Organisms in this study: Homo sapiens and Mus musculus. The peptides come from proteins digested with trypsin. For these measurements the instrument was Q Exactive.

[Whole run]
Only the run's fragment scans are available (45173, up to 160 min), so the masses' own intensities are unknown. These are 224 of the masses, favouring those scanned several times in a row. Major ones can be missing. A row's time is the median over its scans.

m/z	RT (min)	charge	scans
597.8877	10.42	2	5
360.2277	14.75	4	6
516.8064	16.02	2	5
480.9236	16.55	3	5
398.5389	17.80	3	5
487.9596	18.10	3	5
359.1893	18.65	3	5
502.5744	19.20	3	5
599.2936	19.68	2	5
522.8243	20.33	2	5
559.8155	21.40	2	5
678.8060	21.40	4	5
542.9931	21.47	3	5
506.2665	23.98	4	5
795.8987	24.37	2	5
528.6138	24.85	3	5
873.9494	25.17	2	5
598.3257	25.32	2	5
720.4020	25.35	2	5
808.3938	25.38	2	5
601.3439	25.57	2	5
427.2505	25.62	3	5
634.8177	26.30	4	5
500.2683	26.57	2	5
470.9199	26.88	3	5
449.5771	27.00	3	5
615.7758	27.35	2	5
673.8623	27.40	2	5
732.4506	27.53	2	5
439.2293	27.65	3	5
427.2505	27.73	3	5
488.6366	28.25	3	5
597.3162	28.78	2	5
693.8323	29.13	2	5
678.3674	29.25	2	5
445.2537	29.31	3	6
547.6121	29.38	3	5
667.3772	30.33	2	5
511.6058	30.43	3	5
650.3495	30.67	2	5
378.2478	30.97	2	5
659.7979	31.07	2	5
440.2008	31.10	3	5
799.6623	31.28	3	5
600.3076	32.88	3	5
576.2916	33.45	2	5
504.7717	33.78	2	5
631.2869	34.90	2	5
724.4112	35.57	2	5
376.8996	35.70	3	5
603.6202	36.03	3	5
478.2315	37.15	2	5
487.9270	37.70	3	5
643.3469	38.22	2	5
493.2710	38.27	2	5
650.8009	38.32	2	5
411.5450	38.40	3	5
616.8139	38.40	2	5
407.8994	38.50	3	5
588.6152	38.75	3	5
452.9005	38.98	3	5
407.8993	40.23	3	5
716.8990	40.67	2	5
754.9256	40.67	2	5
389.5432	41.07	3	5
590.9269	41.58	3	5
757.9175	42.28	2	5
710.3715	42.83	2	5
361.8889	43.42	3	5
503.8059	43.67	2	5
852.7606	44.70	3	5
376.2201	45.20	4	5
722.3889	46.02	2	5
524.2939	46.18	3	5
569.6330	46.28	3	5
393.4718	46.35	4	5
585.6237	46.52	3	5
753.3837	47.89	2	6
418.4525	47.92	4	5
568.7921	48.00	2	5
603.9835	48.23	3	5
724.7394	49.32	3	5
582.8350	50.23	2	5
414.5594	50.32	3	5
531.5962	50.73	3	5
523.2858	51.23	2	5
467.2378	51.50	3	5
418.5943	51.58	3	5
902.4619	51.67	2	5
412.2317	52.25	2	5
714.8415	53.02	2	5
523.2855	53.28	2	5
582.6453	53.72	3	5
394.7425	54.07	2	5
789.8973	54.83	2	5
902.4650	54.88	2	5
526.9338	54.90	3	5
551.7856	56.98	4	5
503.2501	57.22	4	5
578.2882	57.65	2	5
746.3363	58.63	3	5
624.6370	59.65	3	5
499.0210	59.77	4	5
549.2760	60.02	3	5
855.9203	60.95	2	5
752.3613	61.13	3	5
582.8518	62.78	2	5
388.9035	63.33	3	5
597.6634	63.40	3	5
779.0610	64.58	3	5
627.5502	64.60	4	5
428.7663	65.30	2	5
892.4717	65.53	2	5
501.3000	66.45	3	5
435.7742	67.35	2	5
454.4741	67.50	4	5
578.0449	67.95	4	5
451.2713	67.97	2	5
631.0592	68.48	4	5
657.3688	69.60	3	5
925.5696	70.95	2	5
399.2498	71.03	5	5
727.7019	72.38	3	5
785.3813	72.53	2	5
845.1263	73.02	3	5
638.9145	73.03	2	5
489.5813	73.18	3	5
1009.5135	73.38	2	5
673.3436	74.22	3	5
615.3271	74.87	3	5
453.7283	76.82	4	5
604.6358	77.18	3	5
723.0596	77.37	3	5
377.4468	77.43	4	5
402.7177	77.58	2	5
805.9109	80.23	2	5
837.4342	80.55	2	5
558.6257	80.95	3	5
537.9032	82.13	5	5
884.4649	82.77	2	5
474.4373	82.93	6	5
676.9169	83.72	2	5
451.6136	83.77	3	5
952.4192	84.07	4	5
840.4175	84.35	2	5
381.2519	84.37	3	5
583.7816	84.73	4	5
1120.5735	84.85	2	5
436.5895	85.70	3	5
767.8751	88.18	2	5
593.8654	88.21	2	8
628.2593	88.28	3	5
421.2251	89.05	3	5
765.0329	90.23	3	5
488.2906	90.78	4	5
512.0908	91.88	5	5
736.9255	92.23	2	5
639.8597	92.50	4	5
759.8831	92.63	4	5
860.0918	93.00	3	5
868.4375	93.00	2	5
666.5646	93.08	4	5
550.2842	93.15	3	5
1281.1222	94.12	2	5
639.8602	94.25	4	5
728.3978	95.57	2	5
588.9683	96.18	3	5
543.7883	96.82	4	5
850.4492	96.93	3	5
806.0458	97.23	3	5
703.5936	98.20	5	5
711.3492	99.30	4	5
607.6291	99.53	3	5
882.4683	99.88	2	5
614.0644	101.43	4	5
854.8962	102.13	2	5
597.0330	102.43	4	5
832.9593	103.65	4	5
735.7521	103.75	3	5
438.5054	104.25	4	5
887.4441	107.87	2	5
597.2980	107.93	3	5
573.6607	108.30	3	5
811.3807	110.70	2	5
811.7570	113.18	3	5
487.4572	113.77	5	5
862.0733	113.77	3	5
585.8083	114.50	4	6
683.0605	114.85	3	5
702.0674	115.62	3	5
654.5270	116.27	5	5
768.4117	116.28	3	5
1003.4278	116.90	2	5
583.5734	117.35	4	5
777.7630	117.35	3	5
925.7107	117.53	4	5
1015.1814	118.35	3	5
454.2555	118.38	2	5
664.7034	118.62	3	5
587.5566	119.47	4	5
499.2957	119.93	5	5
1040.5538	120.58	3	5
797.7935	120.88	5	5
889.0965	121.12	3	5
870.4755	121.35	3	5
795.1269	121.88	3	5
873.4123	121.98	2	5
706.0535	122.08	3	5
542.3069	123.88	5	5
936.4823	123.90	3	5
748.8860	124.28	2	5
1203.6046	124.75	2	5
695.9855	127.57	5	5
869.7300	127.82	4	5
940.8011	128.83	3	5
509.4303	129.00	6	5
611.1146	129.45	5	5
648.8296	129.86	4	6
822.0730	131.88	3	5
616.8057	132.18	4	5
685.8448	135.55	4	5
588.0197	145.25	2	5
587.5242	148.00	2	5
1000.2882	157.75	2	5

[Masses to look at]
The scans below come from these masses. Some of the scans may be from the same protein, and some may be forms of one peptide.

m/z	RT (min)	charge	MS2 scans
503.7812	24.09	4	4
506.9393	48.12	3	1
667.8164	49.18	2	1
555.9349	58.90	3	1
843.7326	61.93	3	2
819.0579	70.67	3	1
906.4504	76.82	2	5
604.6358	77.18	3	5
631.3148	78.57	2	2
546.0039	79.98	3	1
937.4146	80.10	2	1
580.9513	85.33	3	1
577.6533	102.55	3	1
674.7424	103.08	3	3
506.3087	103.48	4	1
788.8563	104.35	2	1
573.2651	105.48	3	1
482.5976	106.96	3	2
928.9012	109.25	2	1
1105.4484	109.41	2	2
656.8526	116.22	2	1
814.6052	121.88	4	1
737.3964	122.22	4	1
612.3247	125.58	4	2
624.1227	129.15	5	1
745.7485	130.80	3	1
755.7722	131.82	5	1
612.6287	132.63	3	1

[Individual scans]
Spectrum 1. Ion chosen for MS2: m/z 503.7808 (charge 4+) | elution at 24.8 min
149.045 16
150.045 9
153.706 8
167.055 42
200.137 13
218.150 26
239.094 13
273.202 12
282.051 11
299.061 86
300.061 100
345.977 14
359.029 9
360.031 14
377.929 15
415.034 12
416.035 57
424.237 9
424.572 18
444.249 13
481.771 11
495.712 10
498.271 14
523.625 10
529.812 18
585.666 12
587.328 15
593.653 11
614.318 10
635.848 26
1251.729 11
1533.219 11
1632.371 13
Assignment: AGEKVEKPDTKEKKPEAK
Probability: 90%
Could also be: none found
Peak annotations: 218.150: y2+ +AK; 444.249: y4+ +PE; 529.812: y9++; 587.328: y10++ +D; 635.848: y11++ +P; 424.237: y11+++; 585.666: y15+++; 614.318: b6+; 523.625: b14+++; 200.137: y2-H2O+

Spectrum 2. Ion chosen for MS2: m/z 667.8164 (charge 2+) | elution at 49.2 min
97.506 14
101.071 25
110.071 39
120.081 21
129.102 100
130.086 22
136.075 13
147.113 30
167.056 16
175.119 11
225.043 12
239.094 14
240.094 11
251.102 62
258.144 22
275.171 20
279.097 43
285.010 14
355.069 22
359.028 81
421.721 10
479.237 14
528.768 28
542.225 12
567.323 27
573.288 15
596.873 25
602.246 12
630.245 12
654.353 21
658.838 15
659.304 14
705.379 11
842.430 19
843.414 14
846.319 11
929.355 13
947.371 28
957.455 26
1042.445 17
Assignment: DYVDHSETLQK
Probability: 99%
Could also be: none found
Peak annotations: 147.113: y1+ +K; 275.171: y2+ +Q; 705.379: y6+; 842.430: y7+ +H; 421.721: y7++; 957.455: y8+ +D; 479.237: y8++; 528.768: y9++ +V; 279.097: b2+ +DY; 630.245: b5+ +VDH; 846.319: b7+ +SE; 947.371: b8+ +T; 129.102: y1-H2O+; 130.086: y1-NH3+; 258.144: y2-NH3+; 929.355: b8-H2O+; 1042.445: b9-H2O+; 251.102: a2+; 659.304: precursor-NH3++; 101.071: imm. Q; 110.071: imm. H; 136.075: imm. Y

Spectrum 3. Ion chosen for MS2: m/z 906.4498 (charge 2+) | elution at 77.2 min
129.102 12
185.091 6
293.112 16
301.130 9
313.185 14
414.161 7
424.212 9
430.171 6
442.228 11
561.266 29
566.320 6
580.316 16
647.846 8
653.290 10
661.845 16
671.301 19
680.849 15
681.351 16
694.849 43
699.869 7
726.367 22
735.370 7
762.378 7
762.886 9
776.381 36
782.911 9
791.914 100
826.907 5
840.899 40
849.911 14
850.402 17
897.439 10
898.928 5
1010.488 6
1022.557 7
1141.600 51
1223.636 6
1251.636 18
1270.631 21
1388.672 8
Assignment: GGDPSKEPERVVHYEI
Probability: 99%
Could also be: none found
Peak annotations: 424.212: y3+ +YEI; 561.266: y4+ +H; 1141.600: y9+; 1270.631: y10+ +E; 699.869: y11++ +K; 791.914: y13++ +PS; 414.161: b5+; 671.301: b7+ +KE; 1251.636: b12+; 1388.672: b13+ +H; 694.849: b13++; 776.381: b14++ +Y; 840.899: b15++ +E; 782.911: y13-H2O++; 653.290: b7-H2O+; 1223.636: a12+; 897.439: precursor-H2O++; 185.091: internal PS; 293.112: internal YE; 301.130: internal HY; 313.185: internal PSK; 430.171: internal HYE; 442.228: internal PSKE

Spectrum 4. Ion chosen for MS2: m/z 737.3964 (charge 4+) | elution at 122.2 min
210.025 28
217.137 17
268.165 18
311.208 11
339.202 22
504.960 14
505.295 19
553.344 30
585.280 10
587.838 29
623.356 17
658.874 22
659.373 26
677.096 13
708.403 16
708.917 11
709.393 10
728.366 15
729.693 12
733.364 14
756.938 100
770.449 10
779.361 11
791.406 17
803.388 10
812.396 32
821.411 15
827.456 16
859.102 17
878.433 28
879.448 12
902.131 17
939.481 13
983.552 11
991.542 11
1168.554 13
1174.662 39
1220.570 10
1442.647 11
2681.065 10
Assignment: NKEIQDLEESFVPVAAPLGHPRELQK via the M+2 peak
Probability: 90%
Could also be: none found
Peak annotations: 770.449: y6+; 1174.662: y10+; 587.838: y10++; 623.356: y11++ +A; 658.874: y12++ +A; 708.403: y13++ +V; 756.938: y14++ +P; 504.960: y14+++; 728.366: b6+; 1168.554: b10-H2O+; 585.280: b10-NH3++; 268.165: internal PVA; 339.202: internal PVAA; 505.295: y14+++ isotope; 659.373: y12++ isotope

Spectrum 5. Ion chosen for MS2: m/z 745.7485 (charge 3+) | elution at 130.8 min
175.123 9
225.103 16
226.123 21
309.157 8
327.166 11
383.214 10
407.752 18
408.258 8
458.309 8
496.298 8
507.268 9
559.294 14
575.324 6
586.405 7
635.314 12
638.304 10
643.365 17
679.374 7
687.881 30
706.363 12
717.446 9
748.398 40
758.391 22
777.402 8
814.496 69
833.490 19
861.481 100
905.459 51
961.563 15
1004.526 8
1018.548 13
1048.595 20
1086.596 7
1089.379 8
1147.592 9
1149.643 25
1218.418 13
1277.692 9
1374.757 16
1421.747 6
Assignment: YRDTVLLPQTSFPMKLLGR
Probability: 99%
Could also be: none found
Peak annotations: 458.309: y4+; 586.405: y5+ +K; 717.446: y6+ +M; 814.496: y7+ +P; 407.752: y7++; 961.563: y8+ +F; 1048.595: y9+ +S; 1149.643: y10+ +T; 575.324: y10++; 1277.692: y11+ +Q; 1374.757: y12+ +P; 687.881: y12++; 635.314: b5+; 748.398: b6+ +L; 861.481: b7+ +L; 1086.596: b9+ +PQ; 1421.747: b12+ +TSF; 679.374: y12-NH3++; 309.157: b5-H2O++; 833.490: a7+; 327.166: internal PQT
Apparently also in the isolation window: NHGVVMPDANKENTLNQLVGAAFGAAGQR, charge 4, m/z 745.63; its peaks: 507.268: b5+; 559.294: y6+; 638.304: b6+; 706.363: y7+; 777.402: y8+; 905.459: y10+; 1004.526: y11+

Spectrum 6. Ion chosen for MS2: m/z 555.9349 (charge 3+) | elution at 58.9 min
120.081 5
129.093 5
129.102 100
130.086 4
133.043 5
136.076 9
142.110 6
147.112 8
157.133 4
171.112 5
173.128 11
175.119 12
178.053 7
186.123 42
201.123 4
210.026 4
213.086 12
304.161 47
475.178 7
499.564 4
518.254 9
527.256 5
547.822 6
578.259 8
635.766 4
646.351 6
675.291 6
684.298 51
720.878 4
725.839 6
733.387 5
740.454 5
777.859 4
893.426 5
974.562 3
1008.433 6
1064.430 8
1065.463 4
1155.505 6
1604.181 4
Assignment: LGKPDFDC(cam)SKVDER
Probability: 99%
Could also be: none found
Peak annotations: 175.119: y1+ +R; 304.161: y2+ +E; 518.254: y4+ +VD; 646.351: y5+ +K; 733.387: y6+ +S; 893.426: y7+ +C(cam); 1008.433: y8+ +D; 1155.505: y9+ +F; 578.259: y9++; 635.766: y10++ +D; 684.298: y11++ +P; 171.112: b2+ +LG; 675.291: y11-H2O++; 475.178: internal PDFD; 120.081: imm. F; 133.043: imm. C(cam)

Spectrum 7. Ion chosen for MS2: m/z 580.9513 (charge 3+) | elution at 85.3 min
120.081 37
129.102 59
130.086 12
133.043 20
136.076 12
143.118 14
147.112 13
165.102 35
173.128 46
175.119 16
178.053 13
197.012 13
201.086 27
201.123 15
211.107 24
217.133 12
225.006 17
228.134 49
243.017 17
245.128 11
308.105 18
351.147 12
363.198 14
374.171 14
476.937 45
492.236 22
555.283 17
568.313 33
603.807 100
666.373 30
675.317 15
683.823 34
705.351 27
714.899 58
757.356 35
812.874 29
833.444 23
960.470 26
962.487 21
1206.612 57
Assignment: VQFC(cam)PFEKNVESTR
Probability: 99%
Could also be: none found
Peak annotations: 175.119: y1+ +R; 363.198: y3+ +ST; 492.236: y4+ +E; 705.351: y6+ +NV; 833.444: y7+ +K; 962.487: y8+ +E; 555.283: y9++ +F; 1206.612: y10+ +P; 603.807: y10++; 683.823: y11++ +C(cam); 757.356: y12++ +F; 228.134: b2+ +VQ; 812.874: y13-NH3++; 211.107: b2-NH3+; 217.133: internal PF-CO; 245.128: internal PF; 308.105: internal FC(cam); 374.171: internal PFE; 120.081: imm. F; 133.043: imm. C(cam)

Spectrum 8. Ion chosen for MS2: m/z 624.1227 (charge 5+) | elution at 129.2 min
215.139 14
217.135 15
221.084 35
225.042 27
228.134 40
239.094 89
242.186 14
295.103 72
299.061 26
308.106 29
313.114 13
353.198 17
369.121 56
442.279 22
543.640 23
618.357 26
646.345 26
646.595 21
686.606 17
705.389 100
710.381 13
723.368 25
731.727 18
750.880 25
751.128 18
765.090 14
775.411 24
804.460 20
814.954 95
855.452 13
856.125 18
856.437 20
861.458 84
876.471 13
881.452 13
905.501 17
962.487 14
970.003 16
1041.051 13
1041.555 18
Assignment: VQFC(cam)PFEKNVESTRTFLQTVSSEKVR
Probability: 90%
Could also be: none found
Peak annotations: 618.357: y5+; 705.389: y6+ +S; 353.198: y6++; 804.460: y7+ +V; 905.501: y8+ +T; 1041.051: y18++; 861.458: y22+++; 228.134: b2+ +VQ; 1041.555: y18++ isotope

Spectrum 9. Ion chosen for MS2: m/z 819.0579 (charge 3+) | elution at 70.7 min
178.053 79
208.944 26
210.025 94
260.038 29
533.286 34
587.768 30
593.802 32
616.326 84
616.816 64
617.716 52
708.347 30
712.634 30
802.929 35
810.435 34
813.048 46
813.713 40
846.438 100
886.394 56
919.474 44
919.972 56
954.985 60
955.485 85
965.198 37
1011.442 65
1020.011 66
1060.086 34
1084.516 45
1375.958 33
Assignment: EASEEAFSGSAQ(deam)PRPPSVVHESR
Probability: 45%
Could also be: something unlisted [55%]
Peak annotations: 802.929: y15++; 846.438: y16++ +S; 919.972: y17++ +F; 955.485: y18++ +A; 1020.011: y19++ +E; 1084.516: y20++ +E; 813.048: precursor-H2O+++

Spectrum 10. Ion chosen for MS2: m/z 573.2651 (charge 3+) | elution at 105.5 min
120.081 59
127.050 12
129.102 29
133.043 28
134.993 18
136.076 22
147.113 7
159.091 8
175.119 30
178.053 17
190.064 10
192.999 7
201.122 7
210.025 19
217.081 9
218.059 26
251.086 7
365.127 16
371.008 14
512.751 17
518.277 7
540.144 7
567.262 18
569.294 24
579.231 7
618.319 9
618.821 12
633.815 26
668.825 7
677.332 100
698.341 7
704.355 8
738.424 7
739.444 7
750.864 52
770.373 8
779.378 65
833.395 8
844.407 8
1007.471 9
Assignment: C(cam)GFSELYSWQRER
Probability: 99%
Could also be: none found
Peak annotations: 175.119: y1+ +R; 512.751: y7++; 569.294: y8++ +L; 633.815: y9++ +E; 677.332: y10++ +S; 750.864: y11++ +F; 779.378: y12++ +G; 218.059: b2+ +C(cam)G; 365.127: b3+ +F; 844.407: y6-NH3+; 1007.471: y7-NH3+; 770.373: y12-H2O++; 133.043: a1+; 190.064: a2+; 567.262: precursor-H2O+++; 217.081: internal SE; 120.081: imm. F; 136.076: imm. Y; 159.091: imm. W

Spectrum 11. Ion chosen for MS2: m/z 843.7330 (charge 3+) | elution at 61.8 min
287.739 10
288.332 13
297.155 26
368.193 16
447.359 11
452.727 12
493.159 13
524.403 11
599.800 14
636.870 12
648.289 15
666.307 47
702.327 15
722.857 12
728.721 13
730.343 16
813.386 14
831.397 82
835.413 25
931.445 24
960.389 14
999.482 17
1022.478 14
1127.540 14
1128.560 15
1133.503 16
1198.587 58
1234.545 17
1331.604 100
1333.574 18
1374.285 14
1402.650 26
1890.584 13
Assignment: RDAAASASTPAQAPTSDSPVAEDASR
Probability: 90%
Could also be: none found
Peak annotations: 648.289: y6+; 931.445: y9+ +SPV; 1133.503: y11+ +SD; 1234.545: y12+ +T; 1331.604: y13+ +P; 666.307: y13++; 1402.650: y14+ +A; 730.343: b8+; 831.397: b9+ +T; 999.482: b11+ +PA; 1127.540: b12+ +Q; 1198.587: b13+ +A; 599.800: b13++; 813.386: b9-H2O+; 297.155: internal PAQ; 368.193: internal PAQA

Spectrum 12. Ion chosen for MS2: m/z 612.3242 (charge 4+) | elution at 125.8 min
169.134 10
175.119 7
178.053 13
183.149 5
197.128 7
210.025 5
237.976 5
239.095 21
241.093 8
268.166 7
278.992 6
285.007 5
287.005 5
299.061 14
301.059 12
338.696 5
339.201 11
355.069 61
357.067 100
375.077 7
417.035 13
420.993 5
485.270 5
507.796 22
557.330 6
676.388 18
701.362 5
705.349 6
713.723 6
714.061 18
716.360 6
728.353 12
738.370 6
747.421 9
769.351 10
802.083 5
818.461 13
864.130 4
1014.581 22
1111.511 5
Assignment: NKEIQDLEESFVPVAAPLGHPR
Probability: 90%
Could also be: none found
Peak annotations: 175.119: y1+ +R; 676.388: y6+; 338.696: y6++; 747.421: y7+ +A; 818.461: y8+ +A; 1014.581: y10+ +PV; 507.796: y10++; 557.330: y11++ +V; 485.270: b4+; 728.353: b6+ +QD; 268.166: internal PVA; 339.201: internal PVAA

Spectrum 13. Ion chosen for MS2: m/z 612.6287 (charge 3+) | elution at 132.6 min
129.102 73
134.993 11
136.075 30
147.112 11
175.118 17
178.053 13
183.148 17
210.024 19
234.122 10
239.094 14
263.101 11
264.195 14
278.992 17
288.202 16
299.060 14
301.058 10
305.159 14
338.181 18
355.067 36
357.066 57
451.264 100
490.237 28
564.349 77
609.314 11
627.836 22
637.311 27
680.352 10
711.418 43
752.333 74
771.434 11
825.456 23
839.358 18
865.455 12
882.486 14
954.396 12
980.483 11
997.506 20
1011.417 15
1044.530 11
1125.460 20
Assignment: GREFFDSN(deam)GNFLYRI
Probability: 99%
Could also be: none found
Peak annotations: 288.202: y2+ +RI; 451.264: y3+ +Y; 564.349: y4+ +L; 711.418: y5+ +F; 825.456: y6+ +N; 882.486: y7+ +G; 997.506: y8+ +N(deam); 490.237: b4+; 637.311: b5+ +F; 752.333: b6+ +D; 839.358: b7+ +S; 954.396: b8+ +N(deam); 1011.417: b9+ +G; 1125.460: b10+ +N; 865.455: y7-NH3+; 980.483: y8-NH3+; 609.314: a5+; 263.101: internal FD; 136.075: imm. Y

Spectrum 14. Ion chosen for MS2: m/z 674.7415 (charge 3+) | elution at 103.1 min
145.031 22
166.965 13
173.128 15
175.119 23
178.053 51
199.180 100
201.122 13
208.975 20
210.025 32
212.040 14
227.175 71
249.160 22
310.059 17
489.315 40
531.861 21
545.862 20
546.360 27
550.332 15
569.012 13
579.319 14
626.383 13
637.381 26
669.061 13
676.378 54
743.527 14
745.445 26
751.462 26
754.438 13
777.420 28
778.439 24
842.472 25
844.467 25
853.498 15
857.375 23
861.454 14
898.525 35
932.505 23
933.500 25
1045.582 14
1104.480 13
Assignment: ILLKKFPHLAEAQKSSLV
Probability: 90%
Could also be: none found
Peak annotations: 861.454: y8+; 932.505: y9+ +A; 1045.582: y10+ +L; 898.525: y16++; 227.175: b2+ +IL; 743.527: b6+; 489.315: b8++ +PH; 545.862: b9++ +L; 745.445: b13++; 637.381: b11-NH3++; 199.180: a2+; 669.061: precursor-NH3+++; 546.360: b9++ isotope

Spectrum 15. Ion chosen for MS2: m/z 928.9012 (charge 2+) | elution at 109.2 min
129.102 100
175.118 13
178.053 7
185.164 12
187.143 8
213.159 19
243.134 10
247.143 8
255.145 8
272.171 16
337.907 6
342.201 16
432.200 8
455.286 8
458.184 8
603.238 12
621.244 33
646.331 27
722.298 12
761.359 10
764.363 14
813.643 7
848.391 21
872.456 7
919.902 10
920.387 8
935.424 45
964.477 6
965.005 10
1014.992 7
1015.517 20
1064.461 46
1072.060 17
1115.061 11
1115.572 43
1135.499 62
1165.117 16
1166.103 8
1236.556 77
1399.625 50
Assignment: C(pyrocam)WKYTAESSDTLC(cam)PR
Probability: 75%
Could also be: something unlisted [25%]
Peak annotations: 175.118: y1+ +R; 272.171: y2+ +P; 432.200: y3+ +C(cam); 646.331: y5+ +TL; 761.359: y6+ +D; 848.391: y7+ +S; 935.424: y8+ +S; 1064.461: y9+ +E; 1135.499: y10+ +A; 1236.556: y11+ +T; 1399.625: y12+ +Y; 764.363: y13++ +K; 458.184: b3+ +C(pyrocam)WK; 621.244: b4+ +Y; 722.298: b5+ +T; 255.145: y2-NH3+; 603.238: b4-H2O+; 919.902: precursor-H2O++; 920.387: precursor-NH3++

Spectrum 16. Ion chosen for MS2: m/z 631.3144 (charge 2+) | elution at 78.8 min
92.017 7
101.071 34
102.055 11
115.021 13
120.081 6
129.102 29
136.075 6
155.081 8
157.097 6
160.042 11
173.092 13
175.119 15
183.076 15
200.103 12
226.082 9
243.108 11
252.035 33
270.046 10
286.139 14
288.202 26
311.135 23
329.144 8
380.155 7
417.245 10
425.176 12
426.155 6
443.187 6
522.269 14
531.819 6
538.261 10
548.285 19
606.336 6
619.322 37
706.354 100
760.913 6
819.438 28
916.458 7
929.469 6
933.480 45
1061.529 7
Assignment: EAQNLSAMEIR
Probability: 99%
Could also be: none found
Peak annotations: 175.119: y1+ +R; 288.202: y2+ +I; 417.245: y3+ +E; 548.285: y4+ +M; 619.322: y5+ +A; 706.354: y6+ +S; 819.438: y7+ +L; 933.480: y8+ +N; 1061.529: y9+ +Q; 329.144: b3+ +EAQ; 443.187: b4+ +N; 916.458: y8-NH3+; 522.269: y9-H2O++; 183.076: b2-H2O+; 311.135: b3-H2O+; 425.176: b4-H2O+; 538.261: b5-H2O+; 102.055: a1+; 173.092: a2+; 200.103: internal AQ; 243.108: internal QN; 101.071: imm. Q

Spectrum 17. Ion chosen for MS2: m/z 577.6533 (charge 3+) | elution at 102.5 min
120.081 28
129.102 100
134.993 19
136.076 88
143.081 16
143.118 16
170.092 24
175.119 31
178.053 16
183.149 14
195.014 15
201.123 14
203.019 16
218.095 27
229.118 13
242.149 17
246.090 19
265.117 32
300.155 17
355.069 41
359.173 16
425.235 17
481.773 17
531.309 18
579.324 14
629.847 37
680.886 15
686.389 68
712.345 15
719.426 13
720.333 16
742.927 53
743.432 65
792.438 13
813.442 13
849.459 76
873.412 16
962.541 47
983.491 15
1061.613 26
Assignment: NMLLTLEQEAKRQR via the M+1 peak
Probability: 90%
Could also be: none found
Peak annotations: 175.119: y1+ +R; 579.324: y9++; 629.847: y10++ +T; 742.927: y12++ +LL; 246.090: b2+ +NM; 359.173: b3+ +L; 686.389: b6+ +LTL; 218.095: a2+; 743.432: y12++ isotope

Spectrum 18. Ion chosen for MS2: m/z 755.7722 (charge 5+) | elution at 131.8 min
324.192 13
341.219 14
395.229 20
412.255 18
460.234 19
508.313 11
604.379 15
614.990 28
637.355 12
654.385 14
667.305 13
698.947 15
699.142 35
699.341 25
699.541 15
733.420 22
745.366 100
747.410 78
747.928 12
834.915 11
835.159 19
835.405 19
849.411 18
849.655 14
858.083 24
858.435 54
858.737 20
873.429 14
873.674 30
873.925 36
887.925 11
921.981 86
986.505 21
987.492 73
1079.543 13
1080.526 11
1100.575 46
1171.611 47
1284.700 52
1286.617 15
Assignment: GVAGPGPIGREPDPDSDWEPEERELQEVESTLKR
Probability: 60%
Could also be: something unlisted [40%]
Peak annotations: 604.379: y5+; 733.420: y6+ +E; 921.981: y15++; 614.990: y15+++; 986.505: y16++ +E; 1079.543: y17++ +W; 1286.617: y21++; 858.083: y21+++; 1080.526: y27+++; 699.341: b15-H2O++
Apparently also in the isolation window: QVLALELPEALC(cam)R, charge 2, m/z 756.42; its peaks: 341.219: b3+; 412.255: b4+; 654.385: b6+; 745.366: y6+; 987.492: y8+; 1100.575: y9+; 1171.611: y10+; 1284.700: y11+

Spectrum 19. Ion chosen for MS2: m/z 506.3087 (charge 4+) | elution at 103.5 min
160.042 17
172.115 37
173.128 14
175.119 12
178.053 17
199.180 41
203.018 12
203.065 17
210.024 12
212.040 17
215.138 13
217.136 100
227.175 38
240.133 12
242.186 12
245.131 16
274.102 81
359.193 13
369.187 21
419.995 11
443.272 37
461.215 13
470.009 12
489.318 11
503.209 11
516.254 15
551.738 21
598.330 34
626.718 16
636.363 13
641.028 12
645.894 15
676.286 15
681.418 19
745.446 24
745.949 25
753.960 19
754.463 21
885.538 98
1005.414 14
The same neutral mass as scan 14, in a different charge state and at about the same time. Recurring here: that scan's b2+, b8++ and b13++.
Assignment: ILLKKFPHLAEAQKSSLV
Probability: 90%
Could also be: none found
Peak annotations: 227.175: b2+ +IL; 489.318: b8++; 645.894: b11++ +LAE; 681.418: b12++ +A; 745.446: b13++ +Q; 199.180: a2+; 745.949: b13++ isotope

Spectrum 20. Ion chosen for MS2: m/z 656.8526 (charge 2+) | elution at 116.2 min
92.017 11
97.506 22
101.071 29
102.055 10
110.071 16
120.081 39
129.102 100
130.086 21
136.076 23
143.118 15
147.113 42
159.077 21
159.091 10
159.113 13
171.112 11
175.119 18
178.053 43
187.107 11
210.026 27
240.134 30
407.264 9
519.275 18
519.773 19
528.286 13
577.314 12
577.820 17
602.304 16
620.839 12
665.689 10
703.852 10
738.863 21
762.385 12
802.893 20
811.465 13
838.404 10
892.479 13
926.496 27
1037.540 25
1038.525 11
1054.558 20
Assignment: ASVQDFEKFLK via the M+1 peak
Probability: 99%
Could also be: none found
Peak annotations: 147.113: y1+ +K; 407.264: y3+ +FL; 811.465: y6+ +FEK; 926.496: y7+ +D; 1054.558: y8+ +Q; 577.314: y9++ +V; 620.839: y10++ +S; 159.077: b2+ +AS; 129.102: y1-H2O+; 130.086: y1-NH3+; 1037.540: y8-NH3+; 519.275: y8-NH3++; 240.134: b3-H2O+; 101.071: imm. Q; 102.055: imm. E; 120.081: imm. F; 519.773: y8-NH3++ isotope; 577.820: y9++ isotope

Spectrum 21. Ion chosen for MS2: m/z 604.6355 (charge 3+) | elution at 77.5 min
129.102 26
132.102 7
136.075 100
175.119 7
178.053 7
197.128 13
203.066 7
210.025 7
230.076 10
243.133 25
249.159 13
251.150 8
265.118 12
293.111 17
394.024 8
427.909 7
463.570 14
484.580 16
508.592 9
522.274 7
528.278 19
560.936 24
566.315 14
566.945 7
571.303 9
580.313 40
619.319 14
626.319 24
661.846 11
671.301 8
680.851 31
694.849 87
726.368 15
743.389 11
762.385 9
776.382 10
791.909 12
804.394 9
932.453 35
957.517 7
Same neutral mass as scan 3, in a different charge state and at about the same time. Recurring here: scan 3's b7+, b13++, b14++ and y13++.
Assignment: GGDPSKEPERVVHYEI
Probability: 90%
Could also be: none found
Peak annotations: 132.102: y1+ +I; 571.303: y9++; 743.389: y12++ +SKE; 791.909: y13++ +P; 528.278: y13+++; 230.076: b3+ +GGD; 671.301: b7+; 626.319: b12++; 694.849: b13++ +H; 776.382: b14++ +Y; 243.133: y2-H2O+; 265.118: internal YE-CO; 293.111: internal YE; 136.075: imm. Y

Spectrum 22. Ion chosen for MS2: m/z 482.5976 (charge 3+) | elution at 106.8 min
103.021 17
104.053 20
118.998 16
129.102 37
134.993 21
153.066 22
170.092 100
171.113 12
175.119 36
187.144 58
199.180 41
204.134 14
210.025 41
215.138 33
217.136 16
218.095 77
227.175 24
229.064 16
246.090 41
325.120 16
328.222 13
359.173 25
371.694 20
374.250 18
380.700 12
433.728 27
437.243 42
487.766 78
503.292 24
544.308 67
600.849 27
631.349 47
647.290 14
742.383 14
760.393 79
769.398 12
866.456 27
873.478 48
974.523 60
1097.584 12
Assignment: NMLLTLEQEAKR
Probability: 99%
Could also be: none found
Peak annotations: 175.119: y1+ +R; 374.250: y3+ +AK; 503.292: y4+ +E; 631.349: y5+ +Q; 760.393: y6+ +E; 380.700: y6++; 873.478: y7+ +L; 437.243: y7++; 974.523: y8+ +T; 487.766: y8++; 544.308: y9++ +L; 600.849: y10++ +L; 246.090: b2+ +NM; 359.173: b3+ +L; 742.383: y6-H2O+; 371.694: y6-H2O++; 229.064: b2-NH3+; 218.095: a2+; 187.144: internal LT-CO; 199.180: internal LL-CO; 215.138: internal LT; 227.175: internal LL; 328.222: internal LLT; 104.053: imm. M

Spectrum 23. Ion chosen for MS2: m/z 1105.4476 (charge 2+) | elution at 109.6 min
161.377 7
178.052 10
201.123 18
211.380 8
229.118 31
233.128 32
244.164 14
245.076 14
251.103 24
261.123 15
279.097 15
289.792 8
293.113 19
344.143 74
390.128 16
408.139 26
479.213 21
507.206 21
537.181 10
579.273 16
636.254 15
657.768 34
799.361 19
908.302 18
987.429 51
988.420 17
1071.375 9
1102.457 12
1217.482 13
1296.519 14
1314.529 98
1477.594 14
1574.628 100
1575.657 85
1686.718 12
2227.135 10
Assignment: VEDYEPYPDDGMGYGDYPK
Probability: 99%
Could also be: none found
Peak annotations: 244.164: y2+ +PK; 579.273: y5+ +GDY; 799.361: y7+ +GY; 987.429: y9+ +GM; 1102.457: y10+ +D; 1217.482: y11+ +D; 1314.529: y12+ +P; 657.768: y12++; 1477.594: y13+ +Y; 1574.628: y14+ +P; 229.118: b2+ +VE; 344.143: b3+ +D; 507.206: b4+ +Y; 636.254: b5+ +E; 1296.519: y12-H2O+; 201.123: a2+; 479.213: a4+; 233.128: internal PY-CO; 245.076: internal ED; 251.103: internal DY-CO; 261.123: internal PY; 279.097: internal DY; 293.113: internal YE; 390.128: internal EDY-H2O; 408.139: internal EDY; 537.181: internal EDYE

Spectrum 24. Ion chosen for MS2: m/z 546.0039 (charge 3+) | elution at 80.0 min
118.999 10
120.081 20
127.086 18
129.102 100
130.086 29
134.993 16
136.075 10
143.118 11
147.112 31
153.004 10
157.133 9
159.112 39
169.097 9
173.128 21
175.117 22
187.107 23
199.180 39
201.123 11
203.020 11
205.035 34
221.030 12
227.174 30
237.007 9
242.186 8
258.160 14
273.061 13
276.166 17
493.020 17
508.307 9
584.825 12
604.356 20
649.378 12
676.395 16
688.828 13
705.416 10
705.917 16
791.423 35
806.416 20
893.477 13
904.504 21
Assignment: ILLKKFPHLAEAQK
Probability: 90%
Could also be: none found
Peak annotations: 147.112: y1+ +K; 893.477: y8+; 584.825: y10++ +KF; 705.416: y12++ +LK; 508.307: y13+++ +L; 227.174: b2+ +IL; 129.102: y1-H2O+; 130.086: y1-NH3+; 199.180: a2+; 120.081: imm. F; 705.917: y12++ isotope

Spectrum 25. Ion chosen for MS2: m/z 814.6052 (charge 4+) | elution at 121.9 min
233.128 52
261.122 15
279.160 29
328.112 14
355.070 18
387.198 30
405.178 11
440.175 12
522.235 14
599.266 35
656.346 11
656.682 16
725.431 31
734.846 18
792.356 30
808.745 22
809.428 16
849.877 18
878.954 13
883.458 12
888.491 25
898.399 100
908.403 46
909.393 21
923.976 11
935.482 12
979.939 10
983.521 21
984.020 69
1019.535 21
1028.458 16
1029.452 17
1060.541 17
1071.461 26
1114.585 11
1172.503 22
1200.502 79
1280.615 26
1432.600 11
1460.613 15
Assignment: YNMRVEDYEPYPDDGMGYGDYPKLPDR
Probability: 99%
Could also be: none found
Peak annotations: 387.198: y3+ +PDR; 725.431: y6+ +PKL; 888.491: y7+ +Y; 1060.541: y9+ +GD; 1280.615: y11+ +GY; 734.846: y13++ +GM; 792.356: y14++ +D; 849.877: y15++ +D; 898.399: y16++ +P; 599.266: y16+++; 979.939: y17++ +Y; 1028.458: y18++ +P; 908.403: b7+; 1071.461: b8+ +Y; 1200.502: b9+ +E; 1460.613: b11+ +PY; 1172.503: a9+; 233.128: internal PY-CO; 261.122: internal PY; 328.112: internal PDD

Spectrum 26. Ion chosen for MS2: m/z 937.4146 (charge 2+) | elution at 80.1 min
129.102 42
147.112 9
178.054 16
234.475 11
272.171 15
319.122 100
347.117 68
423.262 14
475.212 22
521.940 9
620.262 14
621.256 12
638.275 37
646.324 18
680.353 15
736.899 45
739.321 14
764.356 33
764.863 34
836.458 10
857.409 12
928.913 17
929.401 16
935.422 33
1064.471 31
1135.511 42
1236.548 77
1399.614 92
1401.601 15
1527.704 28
Assignment: C(cam)WKYTAESSDTLC(cam)PR
Probability: 99%
Could also be: none found
Peak annotations: 272.171: y2+ +PR; 935.422: y8+; 1064.471: y9+ +E; 1135.511: y10+ +A; 1236.548: y11+ +T; 1399.614: y12+ +Y; 1527.704: y13+ +K; 764.356: y13++; 347.117: b2+ +C(cam)W; 475.212: b3+ +K; 638.275: b4+ +Y; 739.321: b5+ +T; 620.262: b4-H2O+; 319.122: a2+; 764.863: y13++ isotope

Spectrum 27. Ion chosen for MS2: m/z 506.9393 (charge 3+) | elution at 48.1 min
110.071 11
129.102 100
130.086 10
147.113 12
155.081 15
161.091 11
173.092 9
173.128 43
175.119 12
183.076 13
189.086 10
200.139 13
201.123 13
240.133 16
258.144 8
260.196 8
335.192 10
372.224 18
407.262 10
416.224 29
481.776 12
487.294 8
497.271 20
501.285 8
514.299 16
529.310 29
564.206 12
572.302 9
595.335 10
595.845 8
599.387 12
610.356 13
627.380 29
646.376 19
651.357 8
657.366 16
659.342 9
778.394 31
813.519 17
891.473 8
Assignment: EAQNLSAMEIRKK via the M+1 peak
Probability: 50%
Could also be: EAQ(deam)NLSAMEIRKK [10%]; EAQN(deam)LSAMEIRKK [5%]; something unlisted [35%]
The extra dalton could be deamidation or an isotope peak.
Peak annotations for the leading candidate: 147.113: y1+ +K; 481.776: y8++; 595.335: y10++ +NL; 129.102: y1-H2O+; 130.086: y1-NH3+; 529.310: y9-H2O++; 183.076: b2-H2O+; 173.092: a2+

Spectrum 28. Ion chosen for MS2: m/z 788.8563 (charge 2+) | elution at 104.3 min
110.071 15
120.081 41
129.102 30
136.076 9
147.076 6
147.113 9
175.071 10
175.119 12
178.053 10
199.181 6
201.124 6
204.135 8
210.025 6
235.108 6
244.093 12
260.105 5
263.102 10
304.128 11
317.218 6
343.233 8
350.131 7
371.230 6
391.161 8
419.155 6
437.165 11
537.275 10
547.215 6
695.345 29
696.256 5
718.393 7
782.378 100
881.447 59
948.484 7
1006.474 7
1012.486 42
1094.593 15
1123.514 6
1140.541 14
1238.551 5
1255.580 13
Assignment: SSFDQMVSGTSFQR
Probability: 99%
Could also be: none found
Peak annotations: 175.119: y1+ +R; 537.275: y4+ +SFQ; 695.345: y6+ +GT; 782.378: y7+ +S; 881.447: y8+ +V; 1012.486: y9+ +M; 1140.541: y10+ +Q; 1255.580: y11+ +D; 175.071: b2+ +SS; 437.165: b4+ +FD; 696.256: b6+ +QM; 1123.514: y10-NH3+; 1238.551: y11-NH3+; 304.128: b3-H2O+; 419.155: b4-H2O+; 547.215: b5-H2O+; 147.076: a2+; 235.108: internal SF; 244.093: internal DQ; 260.105: internal QM; 263.102: internal FD; 350.131: internal SFD; 391.161: internal FDQ; 120.081: imm. F

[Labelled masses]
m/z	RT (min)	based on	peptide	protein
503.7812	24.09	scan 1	AGEKVEKPDTKEKKPEAK	RPL6
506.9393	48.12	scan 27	EAQNLSAMEIRKK via the M+1 peak (uncertain)	IARS2, if the peptide is right
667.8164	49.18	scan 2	DYVDHSETLQK	MTERF3
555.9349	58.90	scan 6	LGKPDFDC(cam)SKVDER	GFER
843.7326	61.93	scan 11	RDAAASASTPAQAPTSDSPVAEDASR	GFER
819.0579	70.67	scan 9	EASEEAFSGSAQ(deam)PRPPSVVHESR (only a guess)	OGDHL, if the peptide is right
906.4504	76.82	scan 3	GGDPSKEPERVVHYEI	NDUFB8
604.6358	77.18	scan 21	GGDPSKEPERVVHYEI	NDUFB8
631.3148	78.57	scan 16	EAQNLSAMEIR	IARS2
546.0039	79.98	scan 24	ILLKKFPHLAEAQK	MRPL47
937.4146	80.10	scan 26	C(cam)WKYTAESSDTLC(cam)PR	IARS2
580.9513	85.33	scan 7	VQFC(cam)PFEKNVESTR	MRPL53
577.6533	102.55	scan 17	NMLLTLEQEAKRQR via the M+1 peak	MRPL47
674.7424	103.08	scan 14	ILLKKFPHLAEAQKSSLV	MRPL47
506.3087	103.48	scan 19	ILLKKFPHLAEAQKSSLV	MRPL47
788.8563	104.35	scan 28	SSFDQMVSGTSFQR	OGDHL
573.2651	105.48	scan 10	C(cam)GFSELYSWQRER	IARS2
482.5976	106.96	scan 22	NMLLTLEQEAKR	MRPL47
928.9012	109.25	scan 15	C(pyrocam)WKYTAESSDTLC(cam)PR (uncertain)	IARS2, if the peptide is right
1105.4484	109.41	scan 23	VEDYEPYPDDGMGYGDYPK	NDUFB8
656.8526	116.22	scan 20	ASVQDFEKFLK via the M+1 peak	MTERF3
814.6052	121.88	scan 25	YNMRVEDYEPYPDDGMGYGDYPKLPDR	NDUFB8
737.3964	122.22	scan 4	NKEIQDLEESFVPVAAPLGHPRELQK via the M+2 peak	NGRN
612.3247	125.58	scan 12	NKEIQDLEESFVPVAAPLGHPR	NGRN
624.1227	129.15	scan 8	VQFC(cam)PFEKNVESTRTFLQTVSSEKVR	MRPL53
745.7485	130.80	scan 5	YRDTVLLPQTSFPMKLLGR	IARS2
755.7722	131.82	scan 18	GVAGPGPIGREPDPDSDWEPEERELQEVESTLKR (uncertain)	NGRN, if the peptide is right
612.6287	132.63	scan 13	GREFFDSN(deam)GNFLYRI	NGRN

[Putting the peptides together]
- Scans 2 and 20: 2 peptides of Transcription termination factor 3, mitochondrial (MTERF3, Q96E29). These scans cover residues 148-158 and 405-415 of its 417 residues.
- Scans 3, 21, 23 and 25: 3 peptides of NADH dehydrogenase [ubiquinone] 1 beta subcomplex subunit 8, mitochondrial (NDUFB8, O95169). These scans cover residues 55-81 and 171-186 of its 186 residues.
- Scans 4, 12 and 13: 3 peptides of Neugrin (NGRN, Q9NPE2). These scans cover residues 211-236 and 277-291 of its 291 residues. Scan 18 may belong here too.
- Scans 5, 10, 16 and 26: 4 peptides of Isoleucine--tRNA ligase, mitochondrial (IARS2, Q9NSE4). These scans cover residues 60-78, 91-103, 171-181 and 990-1004 of its 1012 residues. Scans 15 and 27 may belong here too.
- Scans 6 and 11: 2 peptides of FAD-linked sulfhydryl oxidase ALR (GFER, P55789). These scans cover residues 42-67 and 181-194 of its 205 residues.
- Scans 7 and 8: 2 peptides of Large ribosomal subunit protein mL53 (MRPL53, Q96EL3). These scans cover residues 18-43 of its 112 residues.
- Scans 14, 17, 19, 22 and 24: 4 peptides of Large ribosomal subunit protein uL29m (MRPL47, Q9HD33). These scans cover residues 110-123 and 233-250 of its 250 residues.